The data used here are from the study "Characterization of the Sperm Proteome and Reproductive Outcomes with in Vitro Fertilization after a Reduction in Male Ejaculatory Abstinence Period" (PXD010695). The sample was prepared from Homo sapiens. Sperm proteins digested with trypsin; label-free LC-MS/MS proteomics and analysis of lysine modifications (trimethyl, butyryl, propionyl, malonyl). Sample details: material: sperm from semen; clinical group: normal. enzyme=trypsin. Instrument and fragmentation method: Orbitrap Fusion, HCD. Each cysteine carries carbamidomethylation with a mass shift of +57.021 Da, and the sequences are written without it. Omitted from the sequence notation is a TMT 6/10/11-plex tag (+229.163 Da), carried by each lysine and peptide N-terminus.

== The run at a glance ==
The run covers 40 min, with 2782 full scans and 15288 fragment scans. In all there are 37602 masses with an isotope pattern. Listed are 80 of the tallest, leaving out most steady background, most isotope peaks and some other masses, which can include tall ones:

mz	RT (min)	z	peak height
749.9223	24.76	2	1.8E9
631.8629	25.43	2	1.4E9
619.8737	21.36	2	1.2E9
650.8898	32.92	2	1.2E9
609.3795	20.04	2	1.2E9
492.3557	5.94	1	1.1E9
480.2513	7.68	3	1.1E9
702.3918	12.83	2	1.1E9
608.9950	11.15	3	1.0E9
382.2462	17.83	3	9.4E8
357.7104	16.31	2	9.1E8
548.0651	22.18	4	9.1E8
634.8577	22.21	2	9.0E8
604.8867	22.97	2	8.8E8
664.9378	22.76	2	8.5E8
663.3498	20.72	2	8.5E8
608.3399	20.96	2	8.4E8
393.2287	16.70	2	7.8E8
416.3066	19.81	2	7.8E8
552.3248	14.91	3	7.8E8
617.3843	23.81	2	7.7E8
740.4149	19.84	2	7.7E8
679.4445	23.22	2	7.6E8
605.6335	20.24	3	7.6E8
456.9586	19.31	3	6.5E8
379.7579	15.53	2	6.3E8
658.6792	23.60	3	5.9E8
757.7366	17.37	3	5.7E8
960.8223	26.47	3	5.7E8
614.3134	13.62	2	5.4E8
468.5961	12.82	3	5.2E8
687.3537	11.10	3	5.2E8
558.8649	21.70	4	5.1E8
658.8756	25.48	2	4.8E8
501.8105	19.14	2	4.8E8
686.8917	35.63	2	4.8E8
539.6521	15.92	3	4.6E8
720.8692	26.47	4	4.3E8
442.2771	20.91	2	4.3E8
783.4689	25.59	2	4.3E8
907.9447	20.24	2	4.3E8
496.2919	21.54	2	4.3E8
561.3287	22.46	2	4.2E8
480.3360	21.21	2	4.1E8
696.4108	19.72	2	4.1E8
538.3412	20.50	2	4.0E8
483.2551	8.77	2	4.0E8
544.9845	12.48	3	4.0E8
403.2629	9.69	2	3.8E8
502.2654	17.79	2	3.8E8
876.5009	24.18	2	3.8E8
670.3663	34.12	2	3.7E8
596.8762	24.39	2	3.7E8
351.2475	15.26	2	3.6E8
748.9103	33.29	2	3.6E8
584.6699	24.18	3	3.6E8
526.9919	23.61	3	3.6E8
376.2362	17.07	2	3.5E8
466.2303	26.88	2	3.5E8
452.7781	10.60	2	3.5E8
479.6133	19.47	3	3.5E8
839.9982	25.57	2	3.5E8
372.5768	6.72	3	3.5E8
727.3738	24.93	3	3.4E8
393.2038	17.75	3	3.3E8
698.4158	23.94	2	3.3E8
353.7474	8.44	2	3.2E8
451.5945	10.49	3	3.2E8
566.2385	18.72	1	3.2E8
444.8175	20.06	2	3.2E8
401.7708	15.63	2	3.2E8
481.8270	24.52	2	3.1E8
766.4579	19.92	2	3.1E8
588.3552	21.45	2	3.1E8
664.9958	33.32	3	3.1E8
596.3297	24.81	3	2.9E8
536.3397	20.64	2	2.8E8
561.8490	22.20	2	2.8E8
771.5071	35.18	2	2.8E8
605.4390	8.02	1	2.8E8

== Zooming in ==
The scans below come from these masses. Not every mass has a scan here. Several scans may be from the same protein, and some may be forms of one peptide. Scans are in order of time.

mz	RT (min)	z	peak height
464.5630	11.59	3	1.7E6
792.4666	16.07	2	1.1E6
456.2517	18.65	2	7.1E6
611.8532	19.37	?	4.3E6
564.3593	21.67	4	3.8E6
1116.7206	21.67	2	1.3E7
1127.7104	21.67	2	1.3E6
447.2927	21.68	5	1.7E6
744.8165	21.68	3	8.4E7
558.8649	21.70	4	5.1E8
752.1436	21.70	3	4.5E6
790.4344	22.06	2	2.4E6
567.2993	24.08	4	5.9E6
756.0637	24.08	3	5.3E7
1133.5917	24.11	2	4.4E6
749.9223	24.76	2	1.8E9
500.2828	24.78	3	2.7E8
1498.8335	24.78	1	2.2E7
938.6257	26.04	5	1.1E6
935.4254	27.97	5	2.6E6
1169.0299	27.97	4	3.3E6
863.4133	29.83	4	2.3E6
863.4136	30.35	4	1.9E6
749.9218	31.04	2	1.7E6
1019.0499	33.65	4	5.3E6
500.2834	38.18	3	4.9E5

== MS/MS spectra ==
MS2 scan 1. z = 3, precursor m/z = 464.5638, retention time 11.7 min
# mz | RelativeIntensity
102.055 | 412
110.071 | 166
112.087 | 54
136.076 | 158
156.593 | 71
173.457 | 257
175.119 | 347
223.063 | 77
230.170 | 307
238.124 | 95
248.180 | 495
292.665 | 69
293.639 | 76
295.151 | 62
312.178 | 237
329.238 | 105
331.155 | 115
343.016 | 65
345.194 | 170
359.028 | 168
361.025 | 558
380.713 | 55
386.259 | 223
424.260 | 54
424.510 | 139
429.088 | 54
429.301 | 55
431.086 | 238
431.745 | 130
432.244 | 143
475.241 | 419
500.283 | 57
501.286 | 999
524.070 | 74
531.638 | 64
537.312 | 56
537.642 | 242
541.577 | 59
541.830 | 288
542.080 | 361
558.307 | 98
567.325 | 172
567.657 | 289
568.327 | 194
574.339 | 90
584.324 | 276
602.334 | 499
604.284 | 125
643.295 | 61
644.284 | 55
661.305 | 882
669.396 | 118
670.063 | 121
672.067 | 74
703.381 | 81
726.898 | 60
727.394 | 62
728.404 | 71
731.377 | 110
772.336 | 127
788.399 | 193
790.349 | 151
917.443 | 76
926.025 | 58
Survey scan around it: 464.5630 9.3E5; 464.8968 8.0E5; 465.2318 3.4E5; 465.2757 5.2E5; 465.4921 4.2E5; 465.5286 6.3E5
What it could be:
  VGDTEGEYHR, probability 99%
Peak identities: 501.286 [b_3], 661.305 [y_5], 602.334 [b_4], 475.241 [y_3], 102.055 [imm E], 175.119 [y_1], 230.170 [intact tag], 584.324 [b_4-H2O], 312.178 [y_2], 386.259 [b_2], 788.399 [b_6], 110.071 [imm H], 136.076 [imm Y], 790.349 [y_6], 772.336 [y_6-H2O], 604.284 [y_4], 331.155 [y_5++], 731.377 [b_5], 329.238 [b_1], 238.124 [y_3++], 574.339 [a_4], 703.381 [a_5], 293.639 [y_4-H2O++], 917.443 [b_7], 156.593 [y_2++], 295.151 [y_2-NH3], 643.295 [y_5-H2O], 644.284 [y_5-NH3], 112.087 [imm R-NH3]

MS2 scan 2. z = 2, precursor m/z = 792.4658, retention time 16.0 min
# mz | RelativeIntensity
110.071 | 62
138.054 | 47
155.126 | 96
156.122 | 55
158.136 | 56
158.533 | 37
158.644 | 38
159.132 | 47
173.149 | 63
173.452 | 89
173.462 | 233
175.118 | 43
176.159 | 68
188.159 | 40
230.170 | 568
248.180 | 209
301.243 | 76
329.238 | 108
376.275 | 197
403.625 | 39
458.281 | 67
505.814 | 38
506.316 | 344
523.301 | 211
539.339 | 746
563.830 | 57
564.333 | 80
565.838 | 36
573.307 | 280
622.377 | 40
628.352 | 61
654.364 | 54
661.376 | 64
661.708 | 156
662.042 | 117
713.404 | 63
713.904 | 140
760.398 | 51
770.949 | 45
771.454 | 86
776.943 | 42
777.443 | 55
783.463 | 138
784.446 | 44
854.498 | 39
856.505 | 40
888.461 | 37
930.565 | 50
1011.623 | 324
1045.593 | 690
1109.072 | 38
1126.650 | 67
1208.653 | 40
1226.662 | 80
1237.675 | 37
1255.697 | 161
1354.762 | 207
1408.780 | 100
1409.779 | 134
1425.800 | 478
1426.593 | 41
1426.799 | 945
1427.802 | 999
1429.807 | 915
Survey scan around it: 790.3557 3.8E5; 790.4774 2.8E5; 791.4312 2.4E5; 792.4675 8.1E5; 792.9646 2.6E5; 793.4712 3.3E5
What it could be:
  VEDKDYK, probability 99%
Peak identities: 539.339 [y_2], 1045.593 [b_5], 230.170 [intact tag], 506.316 [y_4++], 1011.623 [y_4], 573.307 [b_3], 523.301 [b_5++], 376.275 [y_1], 1255.697 [y_6], 783.463 [precursor-H2O++], 329.238 [b_1], 301.243 [a_1], 1126.650 [y_5], 458.281 [b_2], 628.352 [y_6++], 563.830 [y_5++], 654.364 [y_3], 930.565 [b_4], 1208.653 [b_6], 1237.675 [y_6-H2O]

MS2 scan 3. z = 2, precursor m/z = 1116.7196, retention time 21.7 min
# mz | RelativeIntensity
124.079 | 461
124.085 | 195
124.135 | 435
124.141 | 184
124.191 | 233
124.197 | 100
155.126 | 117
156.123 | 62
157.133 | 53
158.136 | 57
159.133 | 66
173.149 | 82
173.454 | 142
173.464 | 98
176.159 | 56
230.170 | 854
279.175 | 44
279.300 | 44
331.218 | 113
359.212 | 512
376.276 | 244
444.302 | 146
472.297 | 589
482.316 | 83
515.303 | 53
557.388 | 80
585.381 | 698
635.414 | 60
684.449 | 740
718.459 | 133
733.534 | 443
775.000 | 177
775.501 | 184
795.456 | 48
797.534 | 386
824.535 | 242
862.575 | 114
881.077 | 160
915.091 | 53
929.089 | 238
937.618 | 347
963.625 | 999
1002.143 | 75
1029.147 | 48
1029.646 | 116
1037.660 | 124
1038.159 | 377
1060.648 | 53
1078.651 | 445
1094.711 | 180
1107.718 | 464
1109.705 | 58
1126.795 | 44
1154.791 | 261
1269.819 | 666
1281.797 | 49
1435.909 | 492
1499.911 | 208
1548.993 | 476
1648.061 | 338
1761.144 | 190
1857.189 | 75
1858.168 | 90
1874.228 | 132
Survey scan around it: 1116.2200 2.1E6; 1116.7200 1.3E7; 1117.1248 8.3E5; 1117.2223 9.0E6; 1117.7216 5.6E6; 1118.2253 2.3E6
What it could be:
  EIIVIKDTEKK, probability 99%
Peak identities: 963.625 [y_4], 230.170 [intact tag], 684.449 [b_4], 585.381 [b_3], 1269.819 [b_7], 472.297 [b_2], 359.212 [b_1], 1435.909 [y_6], 1548.993 [y_7], 1107.718 [precursor-H2O++], 1078.651 [y_5], 733.534 [y_2], 797.534 [b_5], 937.618 [y_10++], 1648.061 [y_8], 1154.791 [b_6], 376.276 [y_1], 824.535 [y_8++], 929.089 [b_10++], 1499.911 [b_9], 1761.144 [y_9], 775.501 [y_7++ M+1], 775.000 [y_7++], 881.077 [y_9++], 444.302 [a_2], 718.459 [y_6++], 1874.228 [y_10], 862.575 [y_3], 331.218 [a_1], 557.388 [a_3], 635.414 [b_7++], 1060.648 [y_5-H2O], 1126.795 [a_6]

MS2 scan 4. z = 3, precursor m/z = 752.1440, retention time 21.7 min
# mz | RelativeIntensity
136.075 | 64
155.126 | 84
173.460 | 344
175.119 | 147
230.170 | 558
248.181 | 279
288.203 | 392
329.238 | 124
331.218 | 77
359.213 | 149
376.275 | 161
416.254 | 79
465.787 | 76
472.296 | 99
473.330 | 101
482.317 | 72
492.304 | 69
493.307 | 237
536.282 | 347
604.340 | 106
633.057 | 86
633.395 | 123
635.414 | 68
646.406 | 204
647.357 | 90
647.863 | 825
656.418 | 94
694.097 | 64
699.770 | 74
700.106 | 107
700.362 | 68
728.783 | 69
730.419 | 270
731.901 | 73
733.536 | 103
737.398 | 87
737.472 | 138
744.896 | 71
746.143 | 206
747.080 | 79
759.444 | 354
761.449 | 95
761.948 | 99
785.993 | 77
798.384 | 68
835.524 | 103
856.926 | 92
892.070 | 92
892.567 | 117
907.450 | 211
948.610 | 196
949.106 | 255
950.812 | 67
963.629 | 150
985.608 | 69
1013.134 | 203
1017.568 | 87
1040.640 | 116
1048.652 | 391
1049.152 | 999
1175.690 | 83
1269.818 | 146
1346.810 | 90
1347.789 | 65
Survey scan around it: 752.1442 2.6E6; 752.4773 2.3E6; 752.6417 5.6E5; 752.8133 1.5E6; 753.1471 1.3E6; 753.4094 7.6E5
Against scan 3, the neutral mass is about 21.99 Da heavier. Recurring here: that scan's b_1, b_2, b_7, b_7++, y_1 and y_2. Shifted by that mass, divided by the ion's charge: that scan's y_4 to 985.608, y_7++ to 785.993, y_8++ to 835.524, y_9++ to 892.070, y_10++ to 948.610.
What it could be:
  EIIVIKDTEKK plus a sodium ion in place of a proton (+21.982 Da), site not determined, probability 90%
Peak identities: 230.170 [intact tag], 949.106 [y_10++ M+1], 493.307 [y_4++], 746.143 [precursor-H2O+++], 948.610 [y_10++], 376.275 [y_1], 359.213 [b_1], 1269.818 [b_7], 892.567 [y_9++ M+1], 733.536 [y_2], 835.524 [y_8++], 472.296 [b_2], 761.948 [b_9++ M+1], 761.449 [b_9++], 892.070 [y_9++], 331.218 [a_1], 785.993 [y_7++], 985.608 [y_4], 635.414 [b_7++]

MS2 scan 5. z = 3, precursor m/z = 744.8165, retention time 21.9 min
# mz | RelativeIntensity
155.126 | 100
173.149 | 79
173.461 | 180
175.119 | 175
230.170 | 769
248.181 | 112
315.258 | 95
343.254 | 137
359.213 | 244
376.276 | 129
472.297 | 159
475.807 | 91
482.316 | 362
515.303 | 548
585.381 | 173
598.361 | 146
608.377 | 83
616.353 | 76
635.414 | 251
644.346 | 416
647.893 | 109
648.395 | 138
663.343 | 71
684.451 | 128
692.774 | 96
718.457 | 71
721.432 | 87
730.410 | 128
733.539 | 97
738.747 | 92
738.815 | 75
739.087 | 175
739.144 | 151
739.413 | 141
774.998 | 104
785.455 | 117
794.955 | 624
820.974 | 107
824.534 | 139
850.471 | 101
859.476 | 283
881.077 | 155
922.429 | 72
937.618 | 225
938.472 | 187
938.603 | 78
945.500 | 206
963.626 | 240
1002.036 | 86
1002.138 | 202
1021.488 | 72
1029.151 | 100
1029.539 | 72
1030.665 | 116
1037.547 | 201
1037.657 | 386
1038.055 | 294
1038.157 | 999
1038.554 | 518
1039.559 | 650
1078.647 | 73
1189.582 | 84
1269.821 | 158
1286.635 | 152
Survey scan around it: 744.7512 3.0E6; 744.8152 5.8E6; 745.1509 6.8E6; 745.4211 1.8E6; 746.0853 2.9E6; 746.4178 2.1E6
The same neutral mass as scan 3, at another charge and at about the same time. Recurring here: scan 3's y_2, y_4, y_5, y_6++, y_7++, y_8++, y_9++ and y_10++.
What it could be:
  EIIVIKDTEKK, probability 99%
Peak identities: 230.170 [intact tag], 482.316 [y_4++], 635.414 [b_7++], 359.213 [b_1], 963.626 [y_4], 937.618 [y_10++], 585.381 [b_3], 472.297 [b_2], 1269.821 [b_7], 881.077 [y_9++], 739.144 [precursor-NH3+++], 824.534 [y_8++], 376.276 [y_1], 684.451 [b_4], 774.998 [y_7++], 733.539 [y_2], 738.815 [precursor-H2O+++], 1078.647 [y_5], 718.457 [y_6++]
Likely also present: IGDEPPKVFQASTQTR, 3+, precursor 744.75. Ions: 175.119 [y_1], 515.303 [b_3], 644.346 [b_4], 663.343 [y_6], 938.472 [y_8]

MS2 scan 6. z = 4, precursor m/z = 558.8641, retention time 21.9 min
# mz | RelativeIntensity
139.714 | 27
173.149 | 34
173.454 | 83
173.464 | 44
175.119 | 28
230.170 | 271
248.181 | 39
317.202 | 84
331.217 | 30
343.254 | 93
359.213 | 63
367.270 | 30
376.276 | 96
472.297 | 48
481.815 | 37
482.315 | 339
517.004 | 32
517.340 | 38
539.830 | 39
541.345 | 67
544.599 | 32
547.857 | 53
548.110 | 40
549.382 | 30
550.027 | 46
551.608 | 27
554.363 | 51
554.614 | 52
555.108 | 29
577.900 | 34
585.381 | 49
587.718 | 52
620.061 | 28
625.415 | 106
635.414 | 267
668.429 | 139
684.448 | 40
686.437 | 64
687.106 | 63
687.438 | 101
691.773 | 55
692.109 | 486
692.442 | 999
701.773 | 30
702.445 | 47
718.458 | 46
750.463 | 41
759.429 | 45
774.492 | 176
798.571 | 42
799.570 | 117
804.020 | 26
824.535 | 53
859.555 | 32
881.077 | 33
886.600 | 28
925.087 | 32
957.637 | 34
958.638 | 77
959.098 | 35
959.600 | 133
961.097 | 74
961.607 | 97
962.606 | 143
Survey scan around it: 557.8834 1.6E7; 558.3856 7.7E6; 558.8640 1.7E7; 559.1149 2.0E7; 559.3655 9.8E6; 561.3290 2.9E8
The same neutral mass as scan 5, in a different charge state and at about the same time. Recurring here: that scan's b_3, b_4, b_7++, y_1, y_4++, y_6++, y_8++ and y_9++.
What it could be:
  EIIVIKDTEKK, probability 99%
Peak identities: 482.315 [y_4++], 230.170 [intact tag], 635.414 [b_7++], 625.415 [y_10+++], 376.276 [y_1], 359.213 [b_1], 824.535 [y_8++], 554.614 [precursor-NH3++++], 587.718 [y_9+++], 554.363 [precursor-H2O++++], 585.381 [b_3], 472.297 [b_2], 550.027 [y_8+++], 718.458 [y_6++], 750.463 [b_9++], 684.448 [b_4], 539.830 [y_5++], 517.340 [y_7+++ M+1], 577.900 [b_6++], 881.077 [y_9++], 517.004 [y_7+++], 331.217 [a_1], 367.270 [y_2++]

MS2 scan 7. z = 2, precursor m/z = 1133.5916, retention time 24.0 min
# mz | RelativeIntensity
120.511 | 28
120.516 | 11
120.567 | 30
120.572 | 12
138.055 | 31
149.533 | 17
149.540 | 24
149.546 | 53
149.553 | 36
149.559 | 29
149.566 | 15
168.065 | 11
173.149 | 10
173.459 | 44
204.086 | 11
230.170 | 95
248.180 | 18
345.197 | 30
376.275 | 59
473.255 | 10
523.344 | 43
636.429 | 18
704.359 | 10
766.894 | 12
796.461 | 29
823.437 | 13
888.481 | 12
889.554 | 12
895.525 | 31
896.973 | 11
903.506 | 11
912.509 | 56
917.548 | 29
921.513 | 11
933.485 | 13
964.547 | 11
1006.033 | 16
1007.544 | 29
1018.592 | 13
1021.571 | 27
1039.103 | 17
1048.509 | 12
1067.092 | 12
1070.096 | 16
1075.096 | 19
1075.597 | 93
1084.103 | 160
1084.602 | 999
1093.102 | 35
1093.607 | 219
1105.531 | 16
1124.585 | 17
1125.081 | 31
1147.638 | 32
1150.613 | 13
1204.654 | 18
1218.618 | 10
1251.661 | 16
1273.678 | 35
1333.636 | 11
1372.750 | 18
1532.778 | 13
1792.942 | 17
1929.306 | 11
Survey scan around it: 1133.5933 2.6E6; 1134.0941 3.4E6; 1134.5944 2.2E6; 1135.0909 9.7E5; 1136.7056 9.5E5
What it could be:
  DQSKTEGS(+79.97)VCLFK, probability 99%
Peak identities: 1084.602 [precursor-H3PO4++], 230.170 [intact tag], 376.275 [y_1], 912.509 [y_12-H3PO4++], 523.344 [y_2], 1273.678 [b_8-H3PO4], 1147.638 [b_6], 895.525 [y_5], 1125.081 [precursor-NH3++], 345.197 [b_1], 796.461 [y_4], 917.548 [b_4], 1021.571 [y_7-H3PO4], 636.429 [y_3], 1372.750 [b_9-H3PO4], 1204.654 [b_7], 1792.942 [b_12-H3PO4], 1124.585 [precursor-H2O++], 1251.661 [y_9-H3PO4], 823.437 [b_11-H3PO4++], 1150.613 [y_8-H3PO4], 1532.778 [b_10-H3PO4], 1018.592 [b_5], 766.894 [b_10-H3PO4++], 889.554 [a_4], 964.547 [y_6-H3PO4], 896.973 [b_12-H3PO4++], 473.255 [b_2]

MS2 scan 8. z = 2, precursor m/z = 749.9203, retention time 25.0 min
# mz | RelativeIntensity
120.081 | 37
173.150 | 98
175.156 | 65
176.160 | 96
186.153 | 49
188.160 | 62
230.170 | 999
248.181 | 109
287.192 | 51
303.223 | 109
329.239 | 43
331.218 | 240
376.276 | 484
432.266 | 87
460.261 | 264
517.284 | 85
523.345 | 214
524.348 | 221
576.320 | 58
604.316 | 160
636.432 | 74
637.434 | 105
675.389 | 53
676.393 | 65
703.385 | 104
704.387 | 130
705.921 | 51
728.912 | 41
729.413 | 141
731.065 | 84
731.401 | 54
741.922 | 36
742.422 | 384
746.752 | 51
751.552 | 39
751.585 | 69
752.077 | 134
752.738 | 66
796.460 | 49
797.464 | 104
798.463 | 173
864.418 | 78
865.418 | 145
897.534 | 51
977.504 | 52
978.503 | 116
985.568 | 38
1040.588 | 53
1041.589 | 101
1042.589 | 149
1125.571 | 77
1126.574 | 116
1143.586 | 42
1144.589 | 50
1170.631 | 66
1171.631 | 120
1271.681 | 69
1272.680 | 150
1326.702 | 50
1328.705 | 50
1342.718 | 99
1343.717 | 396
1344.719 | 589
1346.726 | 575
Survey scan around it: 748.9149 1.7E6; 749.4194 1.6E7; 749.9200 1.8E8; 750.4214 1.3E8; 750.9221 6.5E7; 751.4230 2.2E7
Relative to scan 7, the neutral mass is about 767.34 Da lighter. Recurring here: scan 7's y_1, y_2, y_3 and y_4.
What it could be:
  TEGSVCLFK, probability 99%
Peak identities: 230.170 [intact tag], 376.276 [y_1], 460.261 [b_2], 331.218 [b_1], 523.345 [y_2], 604.316 [b_4], 303.223 [a_1], 703.385 [b_5], 432.266 [a_2], 517.284 [b_3], 636.432 [y_3], 576.320 [a_4], 675.389 [a_5], 796.460 [y_4], 120.081 [imm F]

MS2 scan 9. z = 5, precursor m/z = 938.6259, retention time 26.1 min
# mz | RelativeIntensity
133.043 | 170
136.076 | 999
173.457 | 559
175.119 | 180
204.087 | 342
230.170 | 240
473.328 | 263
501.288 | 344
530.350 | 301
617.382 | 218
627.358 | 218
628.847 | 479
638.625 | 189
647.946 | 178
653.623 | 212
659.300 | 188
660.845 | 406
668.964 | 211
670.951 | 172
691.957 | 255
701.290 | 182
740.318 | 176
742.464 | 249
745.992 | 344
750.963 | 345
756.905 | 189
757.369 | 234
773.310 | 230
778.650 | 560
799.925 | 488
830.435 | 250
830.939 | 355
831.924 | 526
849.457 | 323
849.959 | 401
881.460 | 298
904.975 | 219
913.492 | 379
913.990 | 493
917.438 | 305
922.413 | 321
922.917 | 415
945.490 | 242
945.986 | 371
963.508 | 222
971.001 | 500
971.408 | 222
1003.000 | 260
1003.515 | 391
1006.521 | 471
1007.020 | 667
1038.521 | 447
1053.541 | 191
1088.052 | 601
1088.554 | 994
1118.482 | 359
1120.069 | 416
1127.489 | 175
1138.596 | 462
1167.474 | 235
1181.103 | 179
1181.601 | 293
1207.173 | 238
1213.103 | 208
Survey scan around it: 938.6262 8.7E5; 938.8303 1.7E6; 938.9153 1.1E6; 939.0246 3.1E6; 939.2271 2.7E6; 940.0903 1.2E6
What it could be:
  VGDTEGEY(+79.97)HRASSENCYSVYADQVNIDYLM(+15.99)NRPQNLR, probability 35%
  VGDTEGEYHRAS(+79.97)SENCYSVYADQVNIDYLM(+15.99)NRPQNLR, probability 20%
  VGDT(+79.97)EGEYHRASSENCYSVYADQVNIDYLM(+15.99)NRPQNLR, probability 5%
  VGDTEGEYHRASS(+79.97)ENCYSVYADQVNIDYLM(+15.99)NRPQNLR, probability 5%
Peak identities (best match): 136.076 [imm Y], 1007.020 [y_17-CH4SO++ M+1], 831.924 [y_13++], 971.001 [y_16-CH4SO++], 913.990 [y_15-CH4SO++ M+1], 799.925 [y_13-CH4SO++], 628.847 [y_10-CH4SO++], 1006.521 [y_17-CH4SO++], 1038.521 [y_17++], 660.845 [y_10++], 849.959 [y_14-CH4SO++ M+1], 913.492 [y_15-CH4SO++], 945.986 [y_15++ M+1], 501.288 [b_3], 849.457 [y_14-CH4SO++], 917.438 [b_7], 881.460 [y_14++], 1181.601 [y_20-CH4SO++ M+1], 1003.000 [y_16++], 945.490 [y_15++], 230.170 [intact tag], 1167.474 [b_18-H2O++], 971.408 [b_15++], 627.358 [y_5], 1213.103 [y_20++], 701.290 [b_16+++], 175.119 [y_1], 1181.103 [y_20-CH4SO++], 647.946 [b_15+++], 133.043 [imm C(cam)]

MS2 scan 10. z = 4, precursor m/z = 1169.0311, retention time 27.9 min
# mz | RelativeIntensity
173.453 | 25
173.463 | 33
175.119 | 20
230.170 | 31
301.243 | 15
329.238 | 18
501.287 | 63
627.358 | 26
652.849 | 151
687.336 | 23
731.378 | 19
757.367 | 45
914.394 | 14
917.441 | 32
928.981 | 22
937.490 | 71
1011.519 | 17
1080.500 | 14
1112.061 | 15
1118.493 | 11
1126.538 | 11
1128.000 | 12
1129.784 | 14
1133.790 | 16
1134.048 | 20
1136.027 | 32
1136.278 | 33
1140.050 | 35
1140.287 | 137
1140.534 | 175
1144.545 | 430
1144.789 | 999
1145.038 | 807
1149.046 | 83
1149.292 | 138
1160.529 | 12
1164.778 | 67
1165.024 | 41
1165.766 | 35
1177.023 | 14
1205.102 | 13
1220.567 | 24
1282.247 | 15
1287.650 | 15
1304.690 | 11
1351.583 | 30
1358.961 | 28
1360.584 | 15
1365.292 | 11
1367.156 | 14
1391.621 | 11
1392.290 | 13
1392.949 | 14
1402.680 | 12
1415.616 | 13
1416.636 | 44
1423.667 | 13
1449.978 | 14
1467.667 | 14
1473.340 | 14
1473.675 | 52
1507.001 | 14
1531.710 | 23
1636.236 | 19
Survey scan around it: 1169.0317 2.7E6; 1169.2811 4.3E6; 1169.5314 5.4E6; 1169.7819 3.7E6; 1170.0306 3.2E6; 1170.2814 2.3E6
Relative to scan 1, this peptide measures about 3281.43 Da heavier. Shared peaks include scan 1's b_1, b_3, b_5, b_7 and y_1.
What it could be:
  VGDTEGEYHRAS(+79.97)SENCYSVYADQVNIDYLMNRPQNLR, probability 85%
Peak identities: 1144.789 [precursor-H3PO4++++ M+1], 1145.038 [precursor-H3PO4++++ M+2], 1144.545 [precursor-H3PO4++++], 652.849 [y_10++], 937.490 [y_15++], 1164.778 [precursor-NH3++++], 501.287 [b_3], 757.367 [b_12-H3PO4++], 1165.024 [precursor-NH3++++ M+1], 917.441 [b_7], 230.170 [intact tag], 1351.583 [b_22-H3PO4++], 627.358 [y_5], 687.336 [b_10++], 1531.710 [y_25++], 928.981 [y_15-NH3++], 175.119 [y_1], 731.378 [b_5], 1636.236 [b_27-H3PO4++], 329.238 [b_1], 1011.519 [y_8-NH3], 301.243 [a_1], 1112.061 [y_18++], 914.394 [b_14++], 1177.023 [b_19-H3PO4++], 1080.500 [b_8], 1205.102 [y_20++], 1415.616 [b_23-H3PO4++], 1423.667 [y_23++], 1402.680 [y_11-NH3], 1304.690 [y_10], 1391.621 [y_34+++]

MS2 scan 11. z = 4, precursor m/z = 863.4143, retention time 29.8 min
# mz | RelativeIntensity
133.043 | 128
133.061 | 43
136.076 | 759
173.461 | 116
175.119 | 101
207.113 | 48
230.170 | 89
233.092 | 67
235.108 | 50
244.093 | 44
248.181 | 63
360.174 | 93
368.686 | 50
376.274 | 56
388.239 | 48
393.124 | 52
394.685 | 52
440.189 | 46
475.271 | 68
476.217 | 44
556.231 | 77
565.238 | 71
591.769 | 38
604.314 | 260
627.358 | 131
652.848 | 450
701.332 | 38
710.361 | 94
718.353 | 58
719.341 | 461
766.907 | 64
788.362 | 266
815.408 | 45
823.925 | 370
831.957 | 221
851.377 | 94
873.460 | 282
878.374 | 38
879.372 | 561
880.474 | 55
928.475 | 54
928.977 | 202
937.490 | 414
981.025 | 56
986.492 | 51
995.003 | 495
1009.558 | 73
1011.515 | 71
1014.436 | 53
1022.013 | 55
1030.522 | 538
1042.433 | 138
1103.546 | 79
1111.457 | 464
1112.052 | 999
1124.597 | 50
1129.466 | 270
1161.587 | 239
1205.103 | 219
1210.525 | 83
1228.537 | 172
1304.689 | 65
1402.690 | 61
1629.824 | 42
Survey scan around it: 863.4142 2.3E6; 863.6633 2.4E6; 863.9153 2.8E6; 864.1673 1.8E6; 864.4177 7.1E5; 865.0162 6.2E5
Compared with scan 10, this peptide measures about 1222.47 Da lighter. The peaks in common include scan 10's y_1, y_5, y_10, y_10++, y_15++, y_18++ and y_20++.
What it could be:
  ASSEN(+0.98)CYSVYADQVNIDYLMNRPQNLR, probability 99%
Peak identities: 1112.052 [y_18++], 136.076 [imm Y], 879.372 [b_6], 1030.522 [y_17++], 995.003 [y_16++], 1111.457 [b_8-H2O], 719.341 [b_5], 652.848 [y_10++], 937.490 [y_15++], 823.925 [y_13++], 873.460 [y_14++], 1129.466 [b_8], 788.362 [y_26++++], 604.314 [b_4], 1161.587 [y_19++], 1205.103 [y_20++], 928.977 [y_15-NH3++], 1228.537 [b_9], 1042.433 [b_7], 627.358 [y_5], 133.043 [imm C(cam)], 175.119 [y_1], 851.377 [a_6], 710.361 [y_11++], 230.170 [intact tag], 1210.525 [b_9-H2O], 1103.546 [y_18-NH3++], 1011.515 [y_8-NH3], 475.271 [b_3], 1304.689 [y_10], 766.907 [y_12++], 1402.690 [y_11-NH3], 1022.013 [y_17-NH3++], 880.474 [y_7-NH3], 1014.436 [a_7], 986.492 [y_16-NH3++], 235.108 [internal YA], 1124.597 [y_9-NH3], 388.239 [b_2], 207.113 [internal YA-CO], 815.408 [y_13-NH3++], 244.093 [internal DQ], 1629.824 [y_13-NH3], 701.332 [b_5-H2O]

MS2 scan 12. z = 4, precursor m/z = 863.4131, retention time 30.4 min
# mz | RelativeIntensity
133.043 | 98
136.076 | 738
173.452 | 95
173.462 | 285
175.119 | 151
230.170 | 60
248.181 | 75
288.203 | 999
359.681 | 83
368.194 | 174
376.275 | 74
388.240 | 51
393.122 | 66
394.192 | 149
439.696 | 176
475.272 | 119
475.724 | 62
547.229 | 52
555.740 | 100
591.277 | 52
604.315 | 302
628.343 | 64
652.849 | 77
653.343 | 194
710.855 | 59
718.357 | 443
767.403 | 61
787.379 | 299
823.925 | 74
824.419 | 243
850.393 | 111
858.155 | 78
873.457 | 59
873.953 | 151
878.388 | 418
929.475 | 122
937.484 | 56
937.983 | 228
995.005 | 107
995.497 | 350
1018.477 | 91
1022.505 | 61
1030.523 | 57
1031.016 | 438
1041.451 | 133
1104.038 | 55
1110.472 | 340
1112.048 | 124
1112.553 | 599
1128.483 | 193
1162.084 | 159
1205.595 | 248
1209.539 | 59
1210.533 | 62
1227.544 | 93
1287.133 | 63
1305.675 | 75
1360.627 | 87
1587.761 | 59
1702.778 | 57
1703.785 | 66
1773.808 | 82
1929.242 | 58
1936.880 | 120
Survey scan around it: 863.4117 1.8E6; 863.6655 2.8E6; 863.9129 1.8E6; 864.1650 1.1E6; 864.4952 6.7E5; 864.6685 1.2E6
The same precursor as scan 11. A modification may sit on another residue here, which would move the fragments between the two sites. Shared peaks include that scan's b_2, b_3, b_4 and y_1.
What it could be:
  ASSENCYSVYADQVNIDYLMNRPQN(+0.98)LR, probability 95%
Peak identities: 288.203 [y_2], 136.076 [imm Y], 1112.553 [y_18++], 718.357 [b_5], 1031.016 [y_17++], 878.388 [b_6], 995.497 [y_16++], 1110.472 [b_8-H2O], 604.315 [b_4], 1205.595 [y_20++], 824.419 [y_13++], 937.983 [y_15++], 653.343 [y_10++], 1128.483 [b_8], 1162.084 [y_19++], 175.119 [y_1], 873.953 [y_14++], 1041.451 [b_7], 929.475 [y_15-NH3++], 475.272 [b_3], 850.393 [a_6], 133.043 [imm C(cam)], 1227.544 [b_9], 1305.675 [y_10], 628.343 [y_5], 1287.133 [y_21++], 1210.533 [b_9-NH3], 767.403 [y_12++], 1022.505 [y_17-NH3++], 230.170 [intact tag], 710.855 [y_11++], 1209.539 [b_9-H2O], 1104.038 [y_18-NH3++], 388.240 [b_2]

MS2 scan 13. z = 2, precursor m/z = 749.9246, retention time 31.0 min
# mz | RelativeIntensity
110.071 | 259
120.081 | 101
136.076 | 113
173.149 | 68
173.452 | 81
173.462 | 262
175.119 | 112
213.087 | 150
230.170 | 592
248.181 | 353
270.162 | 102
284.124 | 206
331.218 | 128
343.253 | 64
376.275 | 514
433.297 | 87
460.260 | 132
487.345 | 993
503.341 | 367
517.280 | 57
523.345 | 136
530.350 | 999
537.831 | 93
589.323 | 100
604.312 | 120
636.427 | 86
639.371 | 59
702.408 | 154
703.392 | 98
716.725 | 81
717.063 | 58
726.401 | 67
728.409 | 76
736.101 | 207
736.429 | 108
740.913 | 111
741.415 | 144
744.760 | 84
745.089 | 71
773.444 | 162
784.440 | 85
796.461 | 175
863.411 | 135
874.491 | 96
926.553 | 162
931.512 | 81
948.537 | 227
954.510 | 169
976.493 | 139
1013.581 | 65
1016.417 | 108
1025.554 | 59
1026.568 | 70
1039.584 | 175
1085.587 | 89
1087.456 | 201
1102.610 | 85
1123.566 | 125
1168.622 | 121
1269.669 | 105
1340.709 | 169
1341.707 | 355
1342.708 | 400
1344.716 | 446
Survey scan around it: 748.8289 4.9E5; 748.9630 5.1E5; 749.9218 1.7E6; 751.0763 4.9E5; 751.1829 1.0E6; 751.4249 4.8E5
Same precursor as scan 8, but 6 min later. Shared peaks include scan 8's b_1, b_2, b_3, b_4, y_1, y_2, y_3 and y_4.
What it could be:
  TEGSVCLFK, probability 99%
Peak identities: 230.170 [intact tag], 376.275 [y_1], 796.461 [y_4], 1039.584 [y_7], 741.415 [precursor-NH3++], 976.493 [b_7], 523.345 [y_2], 863.411 [b_6], 460.260 [b_2], 331.218 [b_1], 1123.566 [b_8], 1168.622 [y_8], 604.312 [b_4], 740.913 [precursor-H2O++], 120.081 [imm F], 636.427 [y_3], 517.280 [b_3]

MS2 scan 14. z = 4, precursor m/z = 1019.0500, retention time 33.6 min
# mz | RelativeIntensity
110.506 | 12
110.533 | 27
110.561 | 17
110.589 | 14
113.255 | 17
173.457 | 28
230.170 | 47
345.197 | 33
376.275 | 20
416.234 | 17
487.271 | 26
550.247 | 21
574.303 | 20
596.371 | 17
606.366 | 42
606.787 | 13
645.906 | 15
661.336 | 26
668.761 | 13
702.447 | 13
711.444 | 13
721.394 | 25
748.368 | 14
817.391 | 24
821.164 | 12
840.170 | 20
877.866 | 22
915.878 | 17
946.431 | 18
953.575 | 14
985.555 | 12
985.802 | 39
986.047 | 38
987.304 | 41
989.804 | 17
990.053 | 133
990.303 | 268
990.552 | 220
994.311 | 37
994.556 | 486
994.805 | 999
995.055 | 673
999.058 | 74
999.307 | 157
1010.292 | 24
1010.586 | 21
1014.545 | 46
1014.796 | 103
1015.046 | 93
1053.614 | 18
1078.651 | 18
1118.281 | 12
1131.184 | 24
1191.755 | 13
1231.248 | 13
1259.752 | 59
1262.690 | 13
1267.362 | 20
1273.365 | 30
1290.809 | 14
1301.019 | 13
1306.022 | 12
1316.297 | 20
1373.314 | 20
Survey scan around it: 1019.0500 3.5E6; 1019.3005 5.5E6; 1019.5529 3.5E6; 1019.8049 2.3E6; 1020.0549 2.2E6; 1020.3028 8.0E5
What it could be:
  DAASSSS(+79.97)EGNLNLGSLEEKEIIVIKDTEK, probability 90%
  DAASSS(+79.97)SEGNLNLGSLEEKEIIVIKDTEK, probability 5%
Peak identities (best match): 994.805 [precursor-H3PO4++++ M+1], 995.055 [precursor-H3PO4++++ M+2], 994.556 [precursor-H3PO4++++], 1014.796 [precursor-NH3++++], 1015.046 [precursor-NH3++++ M+1], 1259.752 [y_16++], 230.170 [intact tag], 1014.545 [precursor-H2O++++], 606.366 [y_3], 345.197 [b_1], 487.271 [b_3], 661.336 [b_5], 721.394 [y_4], 1131.184 [y_13++], 817.391 [b_7-H3PO4], 877.866 [y_17+++], 1010.586 [y_21+++], 840.170 [y_16+++], 1373.314 [y_18++], 376.275 [y_1], 1316.297 [y_17++], 574.303 [b_4], 946.431 [b_8-H3PO4], 1053.614 [y_22+++], 1078.651 [y_5], 416.234 [b_2], 915.878 [y_18+++], 596.371 [y_6++], 645.906 [y_7++], 1290.809 [y_7], 748.368 [b_6], 953.575 [y_19+++], 1231.248 [y_15++], 711.444 [y_12+++], 702.447 [y_8++], 821.164 [y_15+++]

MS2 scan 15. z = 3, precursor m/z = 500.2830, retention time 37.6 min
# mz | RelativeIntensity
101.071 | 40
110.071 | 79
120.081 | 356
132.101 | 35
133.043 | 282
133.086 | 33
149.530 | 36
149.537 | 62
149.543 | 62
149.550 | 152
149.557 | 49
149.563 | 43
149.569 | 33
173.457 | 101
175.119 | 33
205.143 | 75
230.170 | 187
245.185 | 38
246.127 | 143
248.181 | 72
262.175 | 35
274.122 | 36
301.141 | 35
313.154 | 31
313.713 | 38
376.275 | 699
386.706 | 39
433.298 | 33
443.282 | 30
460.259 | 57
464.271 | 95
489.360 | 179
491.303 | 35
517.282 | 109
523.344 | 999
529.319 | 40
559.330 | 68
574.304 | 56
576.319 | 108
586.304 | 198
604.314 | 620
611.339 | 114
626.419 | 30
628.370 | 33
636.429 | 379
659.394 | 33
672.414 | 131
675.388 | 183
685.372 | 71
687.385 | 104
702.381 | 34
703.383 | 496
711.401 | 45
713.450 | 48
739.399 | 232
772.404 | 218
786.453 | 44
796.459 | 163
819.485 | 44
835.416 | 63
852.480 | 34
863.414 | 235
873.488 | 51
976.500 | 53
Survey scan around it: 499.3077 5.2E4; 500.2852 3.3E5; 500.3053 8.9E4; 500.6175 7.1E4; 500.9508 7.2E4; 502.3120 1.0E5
Same neutral mass as scan 8, at another charge, but 13 min later. Shared peaks include scan 8's b_2, b_3, b_4, b_5, y_1, y_2, y_3 and y_4.
What it could be:
  TEGSVCLFK, probability 99%
Peak identities: 523.344 [y_2], 376.275 [y_1], 604.314 [b_4], 703.383 [b_5], 636.429 [y_3], 120.081 [imm F], 133.043 [imm C(cam)], 863.414 [b_6], 586.304 [b_4-H2O], 230.170 [intact tag], 675.388 [a_5], 796.459 [y_4], 246.127 [internal CL-CO], 517.282 [b_3], 576.319 [a_4], 685.372 [b_5-H2O], 835.416 [a_6], 460.259 [b_2], 976.500 [b_7], 274.122 [internal CL], 262.175 [y_2++]

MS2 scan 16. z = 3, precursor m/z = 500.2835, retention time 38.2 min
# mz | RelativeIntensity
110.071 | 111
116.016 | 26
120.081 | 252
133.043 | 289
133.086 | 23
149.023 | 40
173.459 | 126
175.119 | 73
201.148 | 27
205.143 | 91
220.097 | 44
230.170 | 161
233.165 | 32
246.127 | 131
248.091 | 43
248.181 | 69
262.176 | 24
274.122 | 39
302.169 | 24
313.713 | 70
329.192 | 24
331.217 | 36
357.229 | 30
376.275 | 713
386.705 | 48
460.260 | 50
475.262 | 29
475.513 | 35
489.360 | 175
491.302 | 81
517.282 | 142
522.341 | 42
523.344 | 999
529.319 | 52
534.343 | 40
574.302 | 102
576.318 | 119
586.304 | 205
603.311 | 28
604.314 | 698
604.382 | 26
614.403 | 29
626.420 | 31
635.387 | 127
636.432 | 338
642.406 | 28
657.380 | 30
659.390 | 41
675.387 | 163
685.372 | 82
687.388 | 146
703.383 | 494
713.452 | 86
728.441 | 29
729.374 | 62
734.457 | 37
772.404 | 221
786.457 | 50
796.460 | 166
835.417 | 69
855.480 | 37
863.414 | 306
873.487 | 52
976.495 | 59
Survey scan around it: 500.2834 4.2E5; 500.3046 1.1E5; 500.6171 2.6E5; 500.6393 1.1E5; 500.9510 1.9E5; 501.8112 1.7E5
Same precursor as scan 15. Recurring here: scan 15's b_5, b_6, b_7, y_1, y_2, y_2++, y_3 and y_4.
What it could be:
  TEGSVCLFK, probability 99%
Peak identities: 523.344 [y_2], 376.275 [y_1], 604.314 [b_4], 703.383 [b_5], 636.432 [y_3], 863.414 [b_6], 133.043 [imm C(cam)], 120.081 [imm F], 586.304 [b_4-H2O], 796.460 [y_4], 675.387 [a_5], 230.170 [intact tag], 517.282 [b_3], 246.127 [internal CL-CO], 576.318 [a_4], 685.372 [b_5-H2O], 835.417 [a_6], 976.495 [b_7], 460.260 [b_2], 274.122 [internal CL], 331.217 [b_1], 262.176 [y_2++]

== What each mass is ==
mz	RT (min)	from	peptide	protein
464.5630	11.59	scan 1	VGDTEGEYHR	AKAP4
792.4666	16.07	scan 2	VEDKDYK	AKAP4
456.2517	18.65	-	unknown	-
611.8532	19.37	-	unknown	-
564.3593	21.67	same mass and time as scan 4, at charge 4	EIIVIKDTEKK and a sodium ion in place of a proton (+21.982 Da), position not fixed by the fragments	AKAP4
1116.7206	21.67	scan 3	EIIVIKDTEKK	AKAP4
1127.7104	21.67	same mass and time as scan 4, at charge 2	EIIVIKDTEKK with a sodium ion in place of a proton (+21.982 Da) (unlocalised)	AKAP4
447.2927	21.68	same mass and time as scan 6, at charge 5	EIIVIKDTEKK	AKAP4
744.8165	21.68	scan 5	EIIVIKDTEKK	AKAP4
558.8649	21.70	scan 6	EIIVIKDTEKK	AKAP4
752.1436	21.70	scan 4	EIIVIKDTEKK and a sodium ion in place of a proton (+21.982 Da), position not fixed by the fragments	AKAP4
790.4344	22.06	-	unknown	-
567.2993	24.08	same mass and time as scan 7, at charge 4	DQSKTEGS(+79.97)VCLFK	AKAP4
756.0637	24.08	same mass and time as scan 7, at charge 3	DQSKTEGS(+79.97)VCLFK	AKAP4
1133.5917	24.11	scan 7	DQSKTEGS(+79.97)VCLFK	AKAP4
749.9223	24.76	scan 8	TEGSVCLFK	AKAP4
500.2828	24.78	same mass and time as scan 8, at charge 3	TEGSVCLFK	AKAP4
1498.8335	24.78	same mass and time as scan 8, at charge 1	TEGSVCLFK	AKAP4
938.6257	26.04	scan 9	VGDTEGEY(+79.97)HRASSENCYSVYADQVNIDYLM(+15.99)NRPQNLR (only a guess)	AKAP4, if the peptide is right
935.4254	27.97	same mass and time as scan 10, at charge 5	VGDTEGEYHRAS(+79.97)SENCYSVYADQVNIDYLMNRPQNLR	AKAP4
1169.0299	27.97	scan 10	VGDTEGEYHRAS(+79.97)SENCYSVYADQVNIDYLMNRPQNLR	AKAP4
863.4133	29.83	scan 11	ASSEN(+0.98)CYSVYADQVNIDYLMNRPQNLR	AKAP4
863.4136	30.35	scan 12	ASSENCYSVYADQVNIDYLMNRPQN(+0.98)LR	AKAP4
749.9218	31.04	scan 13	TEGSVCLFK	AKAP4
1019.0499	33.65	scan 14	DAASSSS(+79.97)EGNLNLGSLEEKEIIVIKDTEK (site uncertain)	AKAP4
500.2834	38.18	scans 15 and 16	TEGSVCLFK	AKAP4

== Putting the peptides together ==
- Scans 1, 2, 3, 4, 5, 6, 7, 8, 10, 11, 12, 13, 14, 15 and 16: 8 peptides of A-kinase anchor protein 4 (AKAP4, Q5JQC9). These scans cover residues 52-101 and 140-176 of its 854 residues. Scan 9 may belong here too.